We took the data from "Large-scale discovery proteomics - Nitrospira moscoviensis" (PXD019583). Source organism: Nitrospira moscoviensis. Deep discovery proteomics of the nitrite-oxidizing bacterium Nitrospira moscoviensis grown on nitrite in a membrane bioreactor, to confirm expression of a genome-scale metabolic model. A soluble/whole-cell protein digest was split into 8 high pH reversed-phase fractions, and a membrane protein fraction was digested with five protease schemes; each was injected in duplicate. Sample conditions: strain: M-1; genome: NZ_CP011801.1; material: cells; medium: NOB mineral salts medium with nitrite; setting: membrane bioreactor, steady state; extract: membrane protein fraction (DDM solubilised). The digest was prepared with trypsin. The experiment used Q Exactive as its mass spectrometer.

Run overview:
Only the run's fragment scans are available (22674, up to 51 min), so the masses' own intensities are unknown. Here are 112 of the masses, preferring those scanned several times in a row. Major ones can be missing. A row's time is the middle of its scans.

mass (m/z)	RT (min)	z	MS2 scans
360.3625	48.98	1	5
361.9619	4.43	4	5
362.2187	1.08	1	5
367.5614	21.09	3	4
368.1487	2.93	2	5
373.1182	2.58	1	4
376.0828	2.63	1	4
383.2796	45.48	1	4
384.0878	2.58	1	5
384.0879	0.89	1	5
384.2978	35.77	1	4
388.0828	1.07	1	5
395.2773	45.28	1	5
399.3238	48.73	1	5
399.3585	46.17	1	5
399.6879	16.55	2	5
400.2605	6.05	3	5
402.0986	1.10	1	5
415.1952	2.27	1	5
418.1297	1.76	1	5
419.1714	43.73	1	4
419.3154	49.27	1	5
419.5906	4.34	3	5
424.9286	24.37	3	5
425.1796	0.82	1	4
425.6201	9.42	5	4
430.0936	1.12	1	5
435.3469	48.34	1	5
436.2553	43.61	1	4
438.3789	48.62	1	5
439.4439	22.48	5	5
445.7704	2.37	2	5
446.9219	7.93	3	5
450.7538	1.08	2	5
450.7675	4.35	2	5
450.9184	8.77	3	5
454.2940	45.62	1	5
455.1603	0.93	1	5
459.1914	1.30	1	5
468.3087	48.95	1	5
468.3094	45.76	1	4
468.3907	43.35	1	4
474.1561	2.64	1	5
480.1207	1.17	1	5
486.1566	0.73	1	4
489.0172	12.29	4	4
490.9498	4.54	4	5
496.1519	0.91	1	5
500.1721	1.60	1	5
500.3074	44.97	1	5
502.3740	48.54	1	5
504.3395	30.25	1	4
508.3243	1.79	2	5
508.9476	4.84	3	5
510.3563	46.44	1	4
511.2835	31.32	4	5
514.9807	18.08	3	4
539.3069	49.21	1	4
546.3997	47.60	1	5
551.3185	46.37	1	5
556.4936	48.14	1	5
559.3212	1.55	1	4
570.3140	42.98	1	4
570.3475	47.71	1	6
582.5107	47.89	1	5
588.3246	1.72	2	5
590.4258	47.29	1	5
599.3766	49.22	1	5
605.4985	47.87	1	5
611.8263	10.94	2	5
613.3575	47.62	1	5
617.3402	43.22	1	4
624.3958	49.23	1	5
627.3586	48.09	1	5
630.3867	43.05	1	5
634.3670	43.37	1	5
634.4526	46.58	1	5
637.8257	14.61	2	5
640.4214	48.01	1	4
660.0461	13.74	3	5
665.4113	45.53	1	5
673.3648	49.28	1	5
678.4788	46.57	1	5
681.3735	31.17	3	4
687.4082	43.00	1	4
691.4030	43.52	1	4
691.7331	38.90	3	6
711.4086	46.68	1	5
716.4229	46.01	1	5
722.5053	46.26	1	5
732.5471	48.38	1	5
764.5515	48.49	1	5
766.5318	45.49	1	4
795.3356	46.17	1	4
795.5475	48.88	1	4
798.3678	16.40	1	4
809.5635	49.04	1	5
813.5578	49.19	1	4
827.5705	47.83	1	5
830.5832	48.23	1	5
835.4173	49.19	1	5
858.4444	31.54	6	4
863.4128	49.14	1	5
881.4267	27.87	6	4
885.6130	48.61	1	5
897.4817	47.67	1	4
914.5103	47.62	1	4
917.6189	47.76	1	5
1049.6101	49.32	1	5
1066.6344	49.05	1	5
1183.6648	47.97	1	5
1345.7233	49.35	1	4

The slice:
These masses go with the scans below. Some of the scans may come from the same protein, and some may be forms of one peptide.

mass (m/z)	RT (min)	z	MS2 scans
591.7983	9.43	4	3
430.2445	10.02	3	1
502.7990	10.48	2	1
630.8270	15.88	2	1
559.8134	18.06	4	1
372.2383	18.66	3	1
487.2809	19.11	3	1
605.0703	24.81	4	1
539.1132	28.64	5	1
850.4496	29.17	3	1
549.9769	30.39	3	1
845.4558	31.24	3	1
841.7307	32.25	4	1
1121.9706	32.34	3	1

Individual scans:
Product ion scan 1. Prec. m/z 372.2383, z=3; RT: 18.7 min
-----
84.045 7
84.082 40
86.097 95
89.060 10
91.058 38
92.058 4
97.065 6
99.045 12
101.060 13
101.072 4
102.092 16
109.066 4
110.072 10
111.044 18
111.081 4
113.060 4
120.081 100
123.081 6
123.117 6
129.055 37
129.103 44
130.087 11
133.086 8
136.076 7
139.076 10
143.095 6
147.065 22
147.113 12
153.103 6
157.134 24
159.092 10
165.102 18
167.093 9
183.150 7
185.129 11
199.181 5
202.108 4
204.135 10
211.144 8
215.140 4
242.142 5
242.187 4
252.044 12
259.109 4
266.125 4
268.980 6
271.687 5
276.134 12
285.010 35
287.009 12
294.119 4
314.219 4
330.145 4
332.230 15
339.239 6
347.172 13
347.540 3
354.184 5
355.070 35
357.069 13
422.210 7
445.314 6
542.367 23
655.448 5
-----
Assignment: FQAILPLKGK (confidence 99%)
Protein: DNA gyrase subunit B (gyrB, A0A0K2G792)
Peak assignments: y1 at 147.11 | y2 at 204.14 | y3 at 332.23 | y4 at 445.31 | y5 at 542.37 | y5²⁺ at 271.69 | y6 at 655.45 | b2 at 276.13 | b3 at 347.17 | y1-H2O at 129.10 | y1-NH3 at 130.09 | y3-H2O at 314.22 | b2-NH3 at 259.11 | b3-NH3 at 330.15 | internal-PLK at 339.24 | Q-NH3 immonium at 84.05 | K-NH3 immonium at 84.08 | L/I immonium at 86.10 | Q immonium at 101.07 | F immonium at 120.08

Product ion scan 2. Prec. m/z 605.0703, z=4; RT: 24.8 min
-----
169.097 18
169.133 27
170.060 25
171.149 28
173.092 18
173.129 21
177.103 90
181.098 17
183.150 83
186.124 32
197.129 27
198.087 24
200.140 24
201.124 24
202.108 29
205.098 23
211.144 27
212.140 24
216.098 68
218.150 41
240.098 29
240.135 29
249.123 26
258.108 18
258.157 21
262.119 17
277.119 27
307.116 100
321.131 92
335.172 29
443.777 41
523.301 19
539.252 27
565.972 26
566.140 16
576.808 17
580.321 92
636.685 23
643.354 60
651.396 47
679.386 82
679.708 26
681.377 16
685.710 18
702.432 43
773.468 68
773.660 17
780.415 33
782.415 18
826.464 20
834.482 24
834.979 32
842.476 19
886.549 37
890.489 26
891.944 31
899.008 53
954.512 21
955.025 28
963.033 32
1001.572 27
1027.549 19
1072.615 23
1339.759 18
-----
Assignment: TGGFEQETARPAVADLAGRLGATK selected as M+1 (confidence 90%)
Protein: Alanine--tRNA ligase (alaS, A0A0K2GD80)
Peak assignments: y7 at 702.43 | y8 at 773.47 | y9 at 886.55 | y9²⁺ at 443.78 | y10 at 1001.57 | y11 at 1072.62 | y14 at 1339.76 | y17²⁺ at 834.48 | y18²⁺ at 899.01 | y19²⁺ at 963.03 | y20²⁺ at 1027.55 | b3 at 216.10 | b10²⁺ at 539.25 | y18-NH3²⁺ at 890.49 | y19-NH3²⁺ at 954.51 | b3-H2O at 198.09 | internal-GGF at 262.12 | y17²⁺+i at 834.98

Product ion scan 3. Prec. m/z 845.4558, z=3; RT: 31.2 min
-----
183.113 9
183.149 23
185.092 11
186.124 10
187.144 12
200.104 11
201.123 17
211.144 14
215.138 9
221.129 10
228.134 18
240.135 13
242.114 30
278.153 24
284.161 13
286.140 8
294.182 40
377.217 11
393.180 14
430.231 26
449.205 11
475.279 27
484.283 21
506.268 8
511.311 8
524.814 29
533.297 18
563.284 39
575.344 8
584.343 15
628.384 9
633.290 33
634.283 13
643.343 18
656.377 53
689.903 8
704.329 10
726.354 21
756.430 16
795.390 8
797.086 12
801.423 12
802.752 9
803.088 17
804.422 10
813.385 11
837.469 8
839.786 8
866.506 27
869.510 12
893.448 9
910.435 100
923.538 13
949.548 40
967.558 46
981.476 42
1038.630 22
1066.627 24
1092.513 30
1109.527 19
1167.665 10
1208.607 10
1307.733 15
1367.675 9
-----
Assignment: EGRVTLPLTVTGTVQAPSYGLDMK selected as M+1 (confidence 99%)
Protein: AsmA domain-containing protein (NITMOv2_0201, A0A0K2G6P0)
Peak assignments: y2 at 278.15 | y3 at 393.18 | y4 at 506.27 | y5 at 563.28 | y6 at 726.35 | y7 at 813.39 | y8 at 910.44 | y9 at 981.48 | y10 at 1109.53 | y11 at 1208.61 | b6 at 656.38 | b7²⁺ at 377.22 | b8 at 866.51 | b9 at 967.56 | b9²⁺ at 484.28 | b10 at 1066.63 | b11 at 1167.67 | b11²⁺ at 584.34 | y10-NH3 at 1092.51 | b9-H2O at 949.55 | b9-H2O²⁺ at 475.28 | b10-H2O²⁺ at 524.81 | b11-H2O²⁺ at 575.34 | b13-H2O at 1307.73 | a10 at 1038.63 | internal-VT-H2O at 183.11 | internal-LP-CO at 183.15 | internal-PS at 185.09 | internal-TL-CO at 187.14 | internal-QA at 200.10 | internal-VT at 201.12 | internal-LP at 211.14 | internal-TL at 215.14 | internal-VQ at 228.13 | internal-GLD at 286.14 | internal-YGLD at 449.21 | internal-PSYGLD at 633.29

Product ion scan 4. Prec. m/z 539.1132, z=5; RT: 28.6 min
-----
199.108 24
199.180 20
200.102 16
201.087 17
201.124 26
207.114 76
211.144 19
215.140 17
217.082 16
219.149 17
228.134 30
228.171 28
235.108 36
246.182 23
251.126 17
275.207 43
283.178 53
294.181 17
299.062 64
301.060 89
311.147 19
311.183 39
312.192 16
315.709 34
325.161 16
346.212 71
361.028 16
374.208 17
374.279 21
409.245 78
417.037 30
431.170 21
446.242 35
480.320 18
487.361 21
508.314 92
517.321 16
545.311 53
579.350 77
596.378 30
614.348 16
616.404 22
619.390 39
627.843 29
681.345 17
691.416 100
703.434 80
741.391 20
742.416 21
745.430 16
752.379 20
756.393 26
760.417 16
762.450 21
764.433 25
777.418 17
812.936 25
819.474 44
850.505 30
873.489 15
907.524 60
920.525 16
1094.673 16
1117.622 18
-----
Assignment: GGIISFVEHLNEAKTPLHKPIYVK selected as M+1 (confidence 90%)
Protein: DNA gyrase subunit B (gyrB, A0A0K2G792)
Peak assignments: y2 at 246.18 | y3 at 409.25 | y9 at 1094.67 | y13²⁺ at 762.45 | y14²⁺ at 819.47 | b3 at 228.13 | y2-H2O at 228.17

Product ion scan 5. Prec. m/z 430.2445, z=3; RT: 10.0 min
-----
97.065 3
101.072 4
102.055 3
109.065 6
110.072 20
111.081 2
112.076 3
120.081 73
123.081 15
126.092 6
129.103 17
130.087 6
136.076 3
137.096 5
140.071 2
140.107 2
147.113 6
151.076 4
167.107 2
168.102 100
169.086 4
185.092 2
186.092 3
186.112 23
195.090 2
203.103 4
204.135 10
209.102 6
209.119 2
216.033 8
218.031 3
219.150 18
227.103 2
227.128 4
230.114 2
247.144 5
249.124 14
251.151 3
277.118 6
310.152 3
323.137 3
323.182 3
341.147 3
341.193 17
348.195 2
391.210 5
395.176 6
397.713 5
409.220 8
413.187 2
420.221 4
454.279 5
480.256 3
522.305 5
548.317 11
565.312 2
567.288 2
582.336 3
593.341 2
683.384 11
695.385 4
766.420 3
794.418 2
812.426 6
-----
Assignment: HATVIAFGSTRK selected as M+1 (confidence 90%)
Protein: Citramalate synthase (NITMOv2_4464, A0A0K2GIQ1)
Peak assignments: y1 at 147.11 | y5 at 548.32 | y6 at 695.39 | y6²⁺ at 348.20 | y7 at 766.42 | b2 at 209.10 | b3 at 310.15 | b4 at 409.22 | b5 at 522.31 | b6 at 593.34 | y1-H2O at 129.10 | y1-NH3 at 130.09 | b4-H2O at 391.21 | H immonium at 110.07 | F immonium at 120.08

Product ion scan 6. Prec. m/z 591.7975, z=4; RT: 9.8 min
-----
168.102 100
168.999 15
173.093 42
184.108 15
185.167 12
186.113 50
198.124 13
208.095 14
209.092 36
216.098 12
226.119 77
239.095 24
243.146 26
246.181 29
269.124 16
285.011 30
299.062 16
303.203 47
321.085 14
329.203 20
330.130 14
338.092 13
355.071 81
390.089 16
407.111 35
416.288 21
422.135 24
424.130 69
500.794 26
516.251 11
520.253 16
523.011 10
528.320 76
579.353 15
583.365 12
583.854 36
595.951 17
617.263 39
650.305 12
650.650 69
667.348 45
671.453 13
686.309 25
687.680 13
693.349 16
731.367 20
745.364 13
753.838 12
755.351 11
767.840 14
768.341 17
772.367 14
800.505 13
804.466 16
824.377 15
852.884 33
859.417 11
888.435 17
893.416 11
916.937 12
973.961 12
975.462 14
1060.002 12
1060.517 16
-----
Assignment: unknown

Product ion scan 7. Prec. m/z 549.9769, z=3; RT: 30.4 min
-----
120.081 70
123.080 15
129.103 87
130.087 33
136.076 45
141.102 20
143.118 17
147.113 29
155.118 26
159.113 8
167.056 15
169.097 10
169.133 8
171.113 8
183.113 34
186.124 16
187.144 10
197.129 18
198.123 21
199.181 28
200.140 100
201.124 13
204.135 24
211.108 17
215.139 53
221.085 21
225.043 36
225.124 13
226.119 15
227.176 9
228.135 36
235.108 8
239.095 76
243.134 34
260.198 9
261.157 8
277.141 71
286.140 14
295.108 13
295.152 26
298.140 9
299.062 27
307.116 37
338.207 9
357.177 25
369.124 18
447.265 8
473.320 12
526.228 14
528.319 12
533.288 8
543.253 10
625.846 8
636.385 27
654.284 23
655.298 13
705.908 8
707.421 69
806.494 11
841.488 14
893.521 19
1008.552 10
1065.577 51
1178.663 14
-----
Assignment: NLELIGDSVAYLRGK (confidence 99%)
Protein: Citramalate synthase (NITMOv2_4464, A0A0K2GIQ1)
Peak assignments: y1 at 147.11 | y2 at 204.14 | y4 at 473.32 | y5 at 636.39 | y6 at 707.42 | y7 at 806.49 | y8 at 893.52 | y8²⁺ at 447.27 | y9 at 1008.55 | y10 at 1065.58 | y10²⁺ at 533.29 | y11 at 1178.66 | b2 at 228.14 | b3 at 357.18 | y1-H2O at 129.10 | y1-NH3 at 130.09 | y2-H2O at 186.12 | b2-NH3 at 211.11 | a2 at 200.14 | internal-IGD at 286.14 | Y immonium at 136.08

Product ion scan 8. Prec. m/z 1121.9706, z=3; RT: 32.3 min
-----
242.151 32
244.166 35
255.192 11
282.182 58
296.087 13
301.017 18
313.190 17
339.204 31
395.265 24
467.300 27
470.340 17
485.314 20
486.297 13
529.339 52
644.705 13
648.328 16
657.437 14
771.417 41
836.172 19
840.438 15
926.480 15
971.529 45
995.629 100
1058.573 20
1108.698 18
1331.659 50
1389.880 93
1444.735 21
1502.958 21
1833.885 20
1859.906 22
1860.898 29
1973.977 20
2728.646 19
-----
Assignment: TAGRNASISISSADINTAELPIALPLQKPVSVK selected as M+2 (confidence 80%) or TAGRNASISISSADIN(deam)TAELPIALPLQKPVSVK selected as M+1 (confidence 10%)
Protein: AsmA domain-containing protein (NITMOv2_0201, A0A0K2G6P0)
Peak assignments (top candidate): y5 at 529.34 | y6 at 657.44 | y9 at 995.63 | y10 at 1108.70 | y13 at 1389.88 | y14 at 1502.96 | b8 at 771.42 | b10 at 971.53 | b11 at 1058.57 | b14 at 1331.66 | b15 at 1444.74 | b19 at 1859.91 | b9-H2O at 840.44 | internal-LQ at 242.15 | internal-PIA at 282.18 | internal-PLQ at 339.20 | internal-LPIA at 395.27 | internal-PLQK at 467.30 | b19+i at 1860.90

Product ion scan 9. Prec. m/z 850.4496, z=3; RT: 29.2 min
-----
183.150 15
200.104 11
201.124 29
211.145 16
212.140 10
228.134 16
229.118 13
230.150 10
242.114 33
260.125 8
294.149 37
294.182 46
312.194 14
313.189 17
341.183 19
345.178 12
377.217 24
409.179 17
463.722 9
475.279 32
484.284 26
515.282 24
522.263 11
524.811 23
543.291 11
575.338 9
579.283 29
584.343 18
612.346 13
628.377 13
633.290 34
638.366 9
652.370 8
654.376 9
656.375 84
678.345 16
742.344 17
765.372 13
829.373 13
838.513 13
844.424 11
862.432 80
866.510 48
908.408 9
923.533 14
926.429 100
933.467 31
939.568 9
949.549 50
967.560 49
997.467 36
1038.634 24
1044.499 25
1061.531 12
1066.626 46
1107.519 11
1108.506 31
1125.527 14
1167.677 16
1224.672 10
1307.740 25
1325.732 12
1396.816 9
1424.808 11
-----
Assignment: EGRVTLPLTVTGTVQAPSYGLDM(ox)K (confidence 99%)
Protein: AsmA domain-containing protein (NITMOv2_0201, A0A0K2G6P0)
Peak assignments: y2 at 294.15 | y3 at 409.18 | y4 at 522.26 | y5 at 579.28 | y6 at 742.34 | y7 at 829.37 | y8 at 926.43 | y8²⁺ at 463.72 | y9 at 997.47 | y10 at 1125.53 | b5 at 543.29 | b6 at 656.38 | b7²⁺ at 377.22 | b8 at 866.51 | b9 at 967.56 | b9²⁺ at 484.28 | b10 at 1066.63 | b11 at 1167.68 | b11²⁺ at 584.34 | b13 at 1325.73 | b14 at 1424.81 | y2-CH4SO at 230.15 | y3-CH4SO at 345.18 | y5-CH4SO at 515.28 | y6-CH4SO at 678.35 | y8-CH4SO at 862.43 | y9-CH4SO at 933.47 | y10-CH4SO at 1061.53 | y10-H2O at 1107.52 | y10-NH3 at 1108.51 | b6-H2O at 638.37 | b9-H2O at 949.55 | b9-H2O²⁺ at 475.28 | b10-H2O²⁺ at 524.81 | b11-H2O²⁺ at 575.34 | b13-H2O at 1307.74 | b13-H2O²⁺ at 654.38 | a6 at 628.38 | a8 at 838.51 | a9 at 939.57 | a10 at 1038.63 | a14 at 1396.82 | internal-LP-CO at 183.15 | internal-QA at 200.10 | internal-VT at 201.12 | internal-LP at 211.15 | internal-VQ at 228.13 | internal-LD at 229.12 | internal-TGT-H2O at 242.11 | internal-TGT at 260.13 | internal-TLP-H2O at 294.18 | internal-TLP at 312.19 | internal-PSYGLD at 633.29

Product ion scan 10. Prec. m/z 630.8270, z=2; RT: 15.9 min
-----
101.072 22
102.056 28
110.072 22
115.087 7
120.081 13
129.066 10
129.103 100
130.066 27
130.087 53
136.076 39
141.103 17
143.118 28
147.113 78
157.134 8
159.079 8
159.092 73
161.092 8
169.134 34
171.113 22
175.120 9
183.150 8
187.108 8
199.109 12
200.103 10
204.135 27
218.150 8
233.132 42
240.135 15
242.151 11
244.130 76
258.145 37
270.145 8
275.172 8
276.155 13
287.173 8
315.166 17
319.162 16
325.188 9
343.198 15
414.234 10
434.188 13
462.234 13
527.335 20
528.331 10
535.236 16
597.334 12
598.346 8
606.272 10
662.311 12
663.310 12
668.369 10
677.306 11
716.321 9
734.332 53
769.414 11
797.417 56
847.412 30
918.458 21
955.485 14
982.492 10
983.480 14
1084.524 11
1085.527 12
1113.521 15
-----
Assignment: SGVVALGAATDDGK (confidence 99%)
Protein: Alanine--tRNA ligase (alaS, A0A0K2GD80)
Peak assignments: y1 at 147.11 | y2 at 204.14 | y3 at 319.16 | y4 at 434.19 | y5 at 535.24 | y6 at 606.27 | y7 at 677.31 | y8 at 734.33 | y9 at 847.41 | y10 at 918.46 | b3 at 244.13 | b4 at 343.20 | b5 at 414.23 | y1-H2O at 129.10 | y1-NH3 at 130.09 | y2-NH3 at 187.11 | y8-H2O at 716.32 | b4-H2O at 325.19 | internal-GAA at 200.10 | internal-ALG at 242.15

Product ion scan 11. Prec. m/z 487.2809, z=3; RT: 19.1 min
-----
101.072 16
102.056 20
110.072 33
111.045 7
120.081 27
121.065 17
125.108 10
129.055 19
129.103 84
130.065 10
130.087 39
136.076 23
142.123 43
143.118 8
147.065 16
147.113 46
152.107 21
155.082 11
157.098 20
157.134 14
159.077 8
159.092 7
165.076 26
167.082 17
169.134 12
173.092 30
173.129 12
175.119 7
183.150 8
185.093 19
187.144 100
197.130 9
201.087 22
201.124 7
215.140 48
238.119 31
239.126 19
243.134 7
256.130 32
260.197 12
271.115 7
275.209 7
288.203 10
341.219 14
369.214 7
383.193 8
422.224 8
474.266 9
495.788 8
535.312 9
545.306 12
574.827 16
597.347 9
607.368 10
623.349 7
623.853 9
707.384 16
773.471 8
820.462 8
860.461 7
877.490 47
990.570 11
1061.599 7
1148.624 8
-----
Assignment: LTPSAIGLGRSPYK (confidence 99%)
Protein: DNA gyrase subunit B (gyrB, A0A0K2G792)
Peak assignments: y1 at 147.11 | y6 at 707.38 | y7 at 820.46 | y8 at 877.49 | y9 at 990.57 | y9²⁺ at 495.79 | y10 at 1061.60 | y11 at 1148.62 | y11²⁺ at 574.83 | y12²⁺ at 623.35 | b2 at 215.14 | y1-H2O at 129.10 | y1-NH3 at 130.09 | y8-NH3 at 860.46 | b2-H2O at 197.13 | a2 at 187.14 | internal-PSA-H2O at 238.12 | internal-PSA at 256.13 | internal-IGLG at 341.22 | internal-PSAI at 369.21 | Y immonium at 136.08 | y12²⁺+i at 623.85

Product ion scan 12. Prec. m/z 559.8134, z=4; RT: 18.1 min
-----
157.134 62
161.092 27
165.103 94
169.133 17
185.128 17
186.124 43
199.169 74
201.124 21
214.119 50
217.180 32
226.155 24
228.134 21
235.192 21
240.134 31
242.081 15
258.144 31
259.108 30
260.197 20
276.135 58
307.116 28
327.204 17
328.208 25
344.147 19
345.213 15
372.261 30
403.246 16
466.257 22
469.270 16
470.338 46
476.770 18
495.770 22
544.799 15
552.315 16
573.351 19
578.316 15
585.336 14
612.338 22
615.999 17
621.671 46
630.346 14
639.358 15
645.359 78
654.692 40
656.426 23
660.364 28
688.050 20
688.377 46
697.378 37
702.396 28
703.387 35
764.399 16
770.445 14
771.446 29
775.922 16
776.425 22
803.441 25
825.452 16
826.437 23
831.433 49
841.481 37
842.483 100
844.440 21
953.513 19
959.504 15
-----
Assignment: RVFLGEETRPYTRAVSVQK (confidence 85%)
Protein: Alanine--tRNA ligase (alaS, A0A0K2GD80)
Peak assignments: y12³⁺ at 469.27 | b3 at 403.25 | b5 at 573.35 | b6 at 702.40 | b7 at 831.43 | b9²⁺ at 544.80 | b16³⁺ at 621.67 | b17³⁺ at 654.69 | b18³⁺ at 697.38 | y2-NH3 at 258.14 | y7-NH3 at 770.45 | a7 at 803.44

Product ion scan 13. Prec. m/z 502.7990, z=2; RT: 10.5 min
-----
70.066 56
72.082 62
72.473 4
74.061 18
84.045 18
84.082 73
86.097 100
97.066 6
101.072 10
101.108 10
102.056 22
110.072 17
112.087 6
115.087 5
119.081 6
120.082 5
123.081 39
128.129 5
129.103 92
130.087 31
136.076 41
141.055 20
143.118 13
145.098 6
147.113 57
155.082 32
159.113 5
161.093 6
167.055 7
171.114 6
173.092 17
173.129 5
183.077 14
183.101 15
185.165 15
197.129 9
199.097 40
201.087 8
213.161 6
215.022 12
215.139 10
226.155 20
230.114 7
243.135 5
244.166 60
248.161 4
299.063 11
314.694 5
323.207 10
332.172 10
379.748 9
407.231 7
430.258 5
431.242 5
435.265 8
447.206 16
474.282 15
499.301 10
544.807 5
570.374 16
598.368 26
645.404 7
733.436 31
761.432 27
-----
Assignment: RTLAGVYPK (confidence 60%)
Protein: DNA gyrase subunit B (gyrB, A0A0K2G792), if the peptide is right
Peak assignments: y1 at 147.11 | y2 at 244.17 | y3 at 407.23 | b5 at 499.30 | b6 at 598.37 | b7 at 761.43 | y1-H2O at 129.10 | y1-NH3 at 130.09 | y2-H2O at 226.16 | a6 at 570.37 | a7 at 733.44 | P immonium at 70.07 | V immonium at 72.08 | T immonium at 74.06 | K-NH3 immonium at 84.08 | L/I immonium at 86.10 | K immonium at 101.11 | R-NH3 immonium at 112.09 | Y immonium at 136.08

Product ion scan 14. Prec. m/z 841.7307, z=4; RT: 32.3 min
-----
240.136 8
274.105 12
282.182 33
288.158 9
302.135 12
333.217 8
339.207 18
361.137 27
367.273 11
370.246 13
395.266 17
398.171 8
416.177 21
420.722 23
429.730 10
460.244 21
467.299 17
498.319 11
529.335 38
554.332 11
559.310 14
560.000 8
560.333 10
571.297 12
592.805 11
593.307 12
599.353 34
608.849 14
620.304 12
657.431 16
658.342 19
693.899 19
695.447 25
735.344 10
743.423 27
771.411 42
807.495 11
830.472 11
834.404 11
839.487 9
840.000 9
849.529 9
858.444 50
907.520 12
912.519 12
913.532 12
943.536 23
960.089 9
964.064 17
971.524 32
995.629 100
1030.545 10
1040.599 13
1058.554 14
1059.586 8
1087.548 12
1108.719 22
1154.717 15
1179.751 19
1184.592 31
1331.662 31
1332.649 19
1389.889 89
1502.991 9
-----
Assignment: TAGRNASISISSADINTAELPIALPLQKPVSVK selected as M+2 (confidence 85%)
Protein: AsmA domain-containing protein (NITMOv2_0201, A0A0K2G6P0)
Peak assignments: y3 at 333.22 | y5 at 529.34 | y6 at 657.43 | y9 at 995.63 | y9²⁺ at 498.32 | y10 at 1108.72 | y10³⁺ at 370.25 | y11 at 1179.75 | y13 at 1389.89 | y13²⁺ at 695.45 | y14 at 1502.99 | b6 at 571.30 | b8 at 771.41 | b9 at 858.44 | b9²⁺ at 429.73 | b10 at 971.52 | b11 at 1058.55 | b14 at 1331.66 | y15-H2O²⁺ at 807.50 | b9-H2O²⁺ at 420.72 | a8 at 743.42 | a10 at 943.54 | internal-SAD at 274.11 | internal-PIA at 282.18 | internal-SIS at 288.16 | internal-TAE at 302.14 | internal-PLQ at 339.21 | internal-SSAD at 361.14 | internal-LPIA at 395.27 | internal-NTAE at 416.18 | internal-PLQK at 467.30

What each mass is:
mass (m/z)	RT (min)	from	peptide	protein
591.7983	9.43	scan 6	not assigned	-
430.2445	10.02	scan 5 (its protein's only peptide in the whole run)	HATVIAFGSTRK selected as M+1	Citramalate synthase (A0A0K2GIQ1) (rests on one peptide)
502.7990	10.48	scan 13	RTLAGVYPK (uncertain)	gyrB, if the peptide is right
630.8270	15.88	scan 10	SGVVALGAATDDGK	alaS
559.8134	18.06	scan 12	RVFLGEETRPYTRAVSVQK	alaS
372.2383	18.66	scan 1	FQAILPLKGK	gyrB
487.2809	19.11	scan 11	LTPSAIGLGRSPYK	gyrB
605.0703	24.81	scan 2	TGGFEQETARPAVADLAGRLGATK selected as M+1	alaS
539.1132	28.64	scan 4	GGIISFVEHLNEAKTPLHKPIYVK selected as M+1	gyrB
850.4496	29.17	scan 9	EGRVTLPLTVTGTVQAPSYGLDM(ox)K	AsmA domain-containing protein (A0A0K2G6P0)
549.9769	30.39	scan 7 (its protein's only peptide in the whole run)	NLELIGDSVAYLRGK	Citramalate synthase (A0A0K2GIQ1) (rests on one peptide)
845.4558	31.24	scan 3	EGRVTLPLTVTGTVQAPSYGLDMK selected as M+1	AsmA domain-containing protein (A0A0K2G6P0)
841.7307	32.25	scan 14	TAGRNASISISSADINTAELPIALPLQKPVSVK selected as M+2	AsmA domain-containing protein (A0A0K2G6P0)
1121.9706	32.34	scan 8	TAGRNASISISSADINTAELPIALPLQKPVSVK selected as M+2 (uncertain)	AsmA domain-containing protein (A0A0K2G6P0)

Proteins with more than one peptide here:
- Scans 1, 4 and 11: 3 peptides of DNA gyrase subunit B (gyrB, A0A0K2G792). These scans cover residues 230-253, 448-457 and 711-724 of its 822 residues. Scan 13 may belong here too.
- Scans 2, 10 and 12: 3 peptides of Alanine--tRNA ligase (alaS, A0A0K2GD80). These scans cover residues 49-67, 434-457 and 798-811 of its 877 residues.
- Scans 3, 8, 9 and 14: 2 peptides of AsmA domain-containing protein (NITMOv2_0201, A0A0K2G6P0). These scans cover residues 248-280 and 481-504 of its 549 residues.
- Scans 5 and 7: 2 peptides of Citramalate synthase (NITMOv2_4464, A0A0K2GIQ1). These scans cover residues 67-78 and 122-136 of its 520 residues.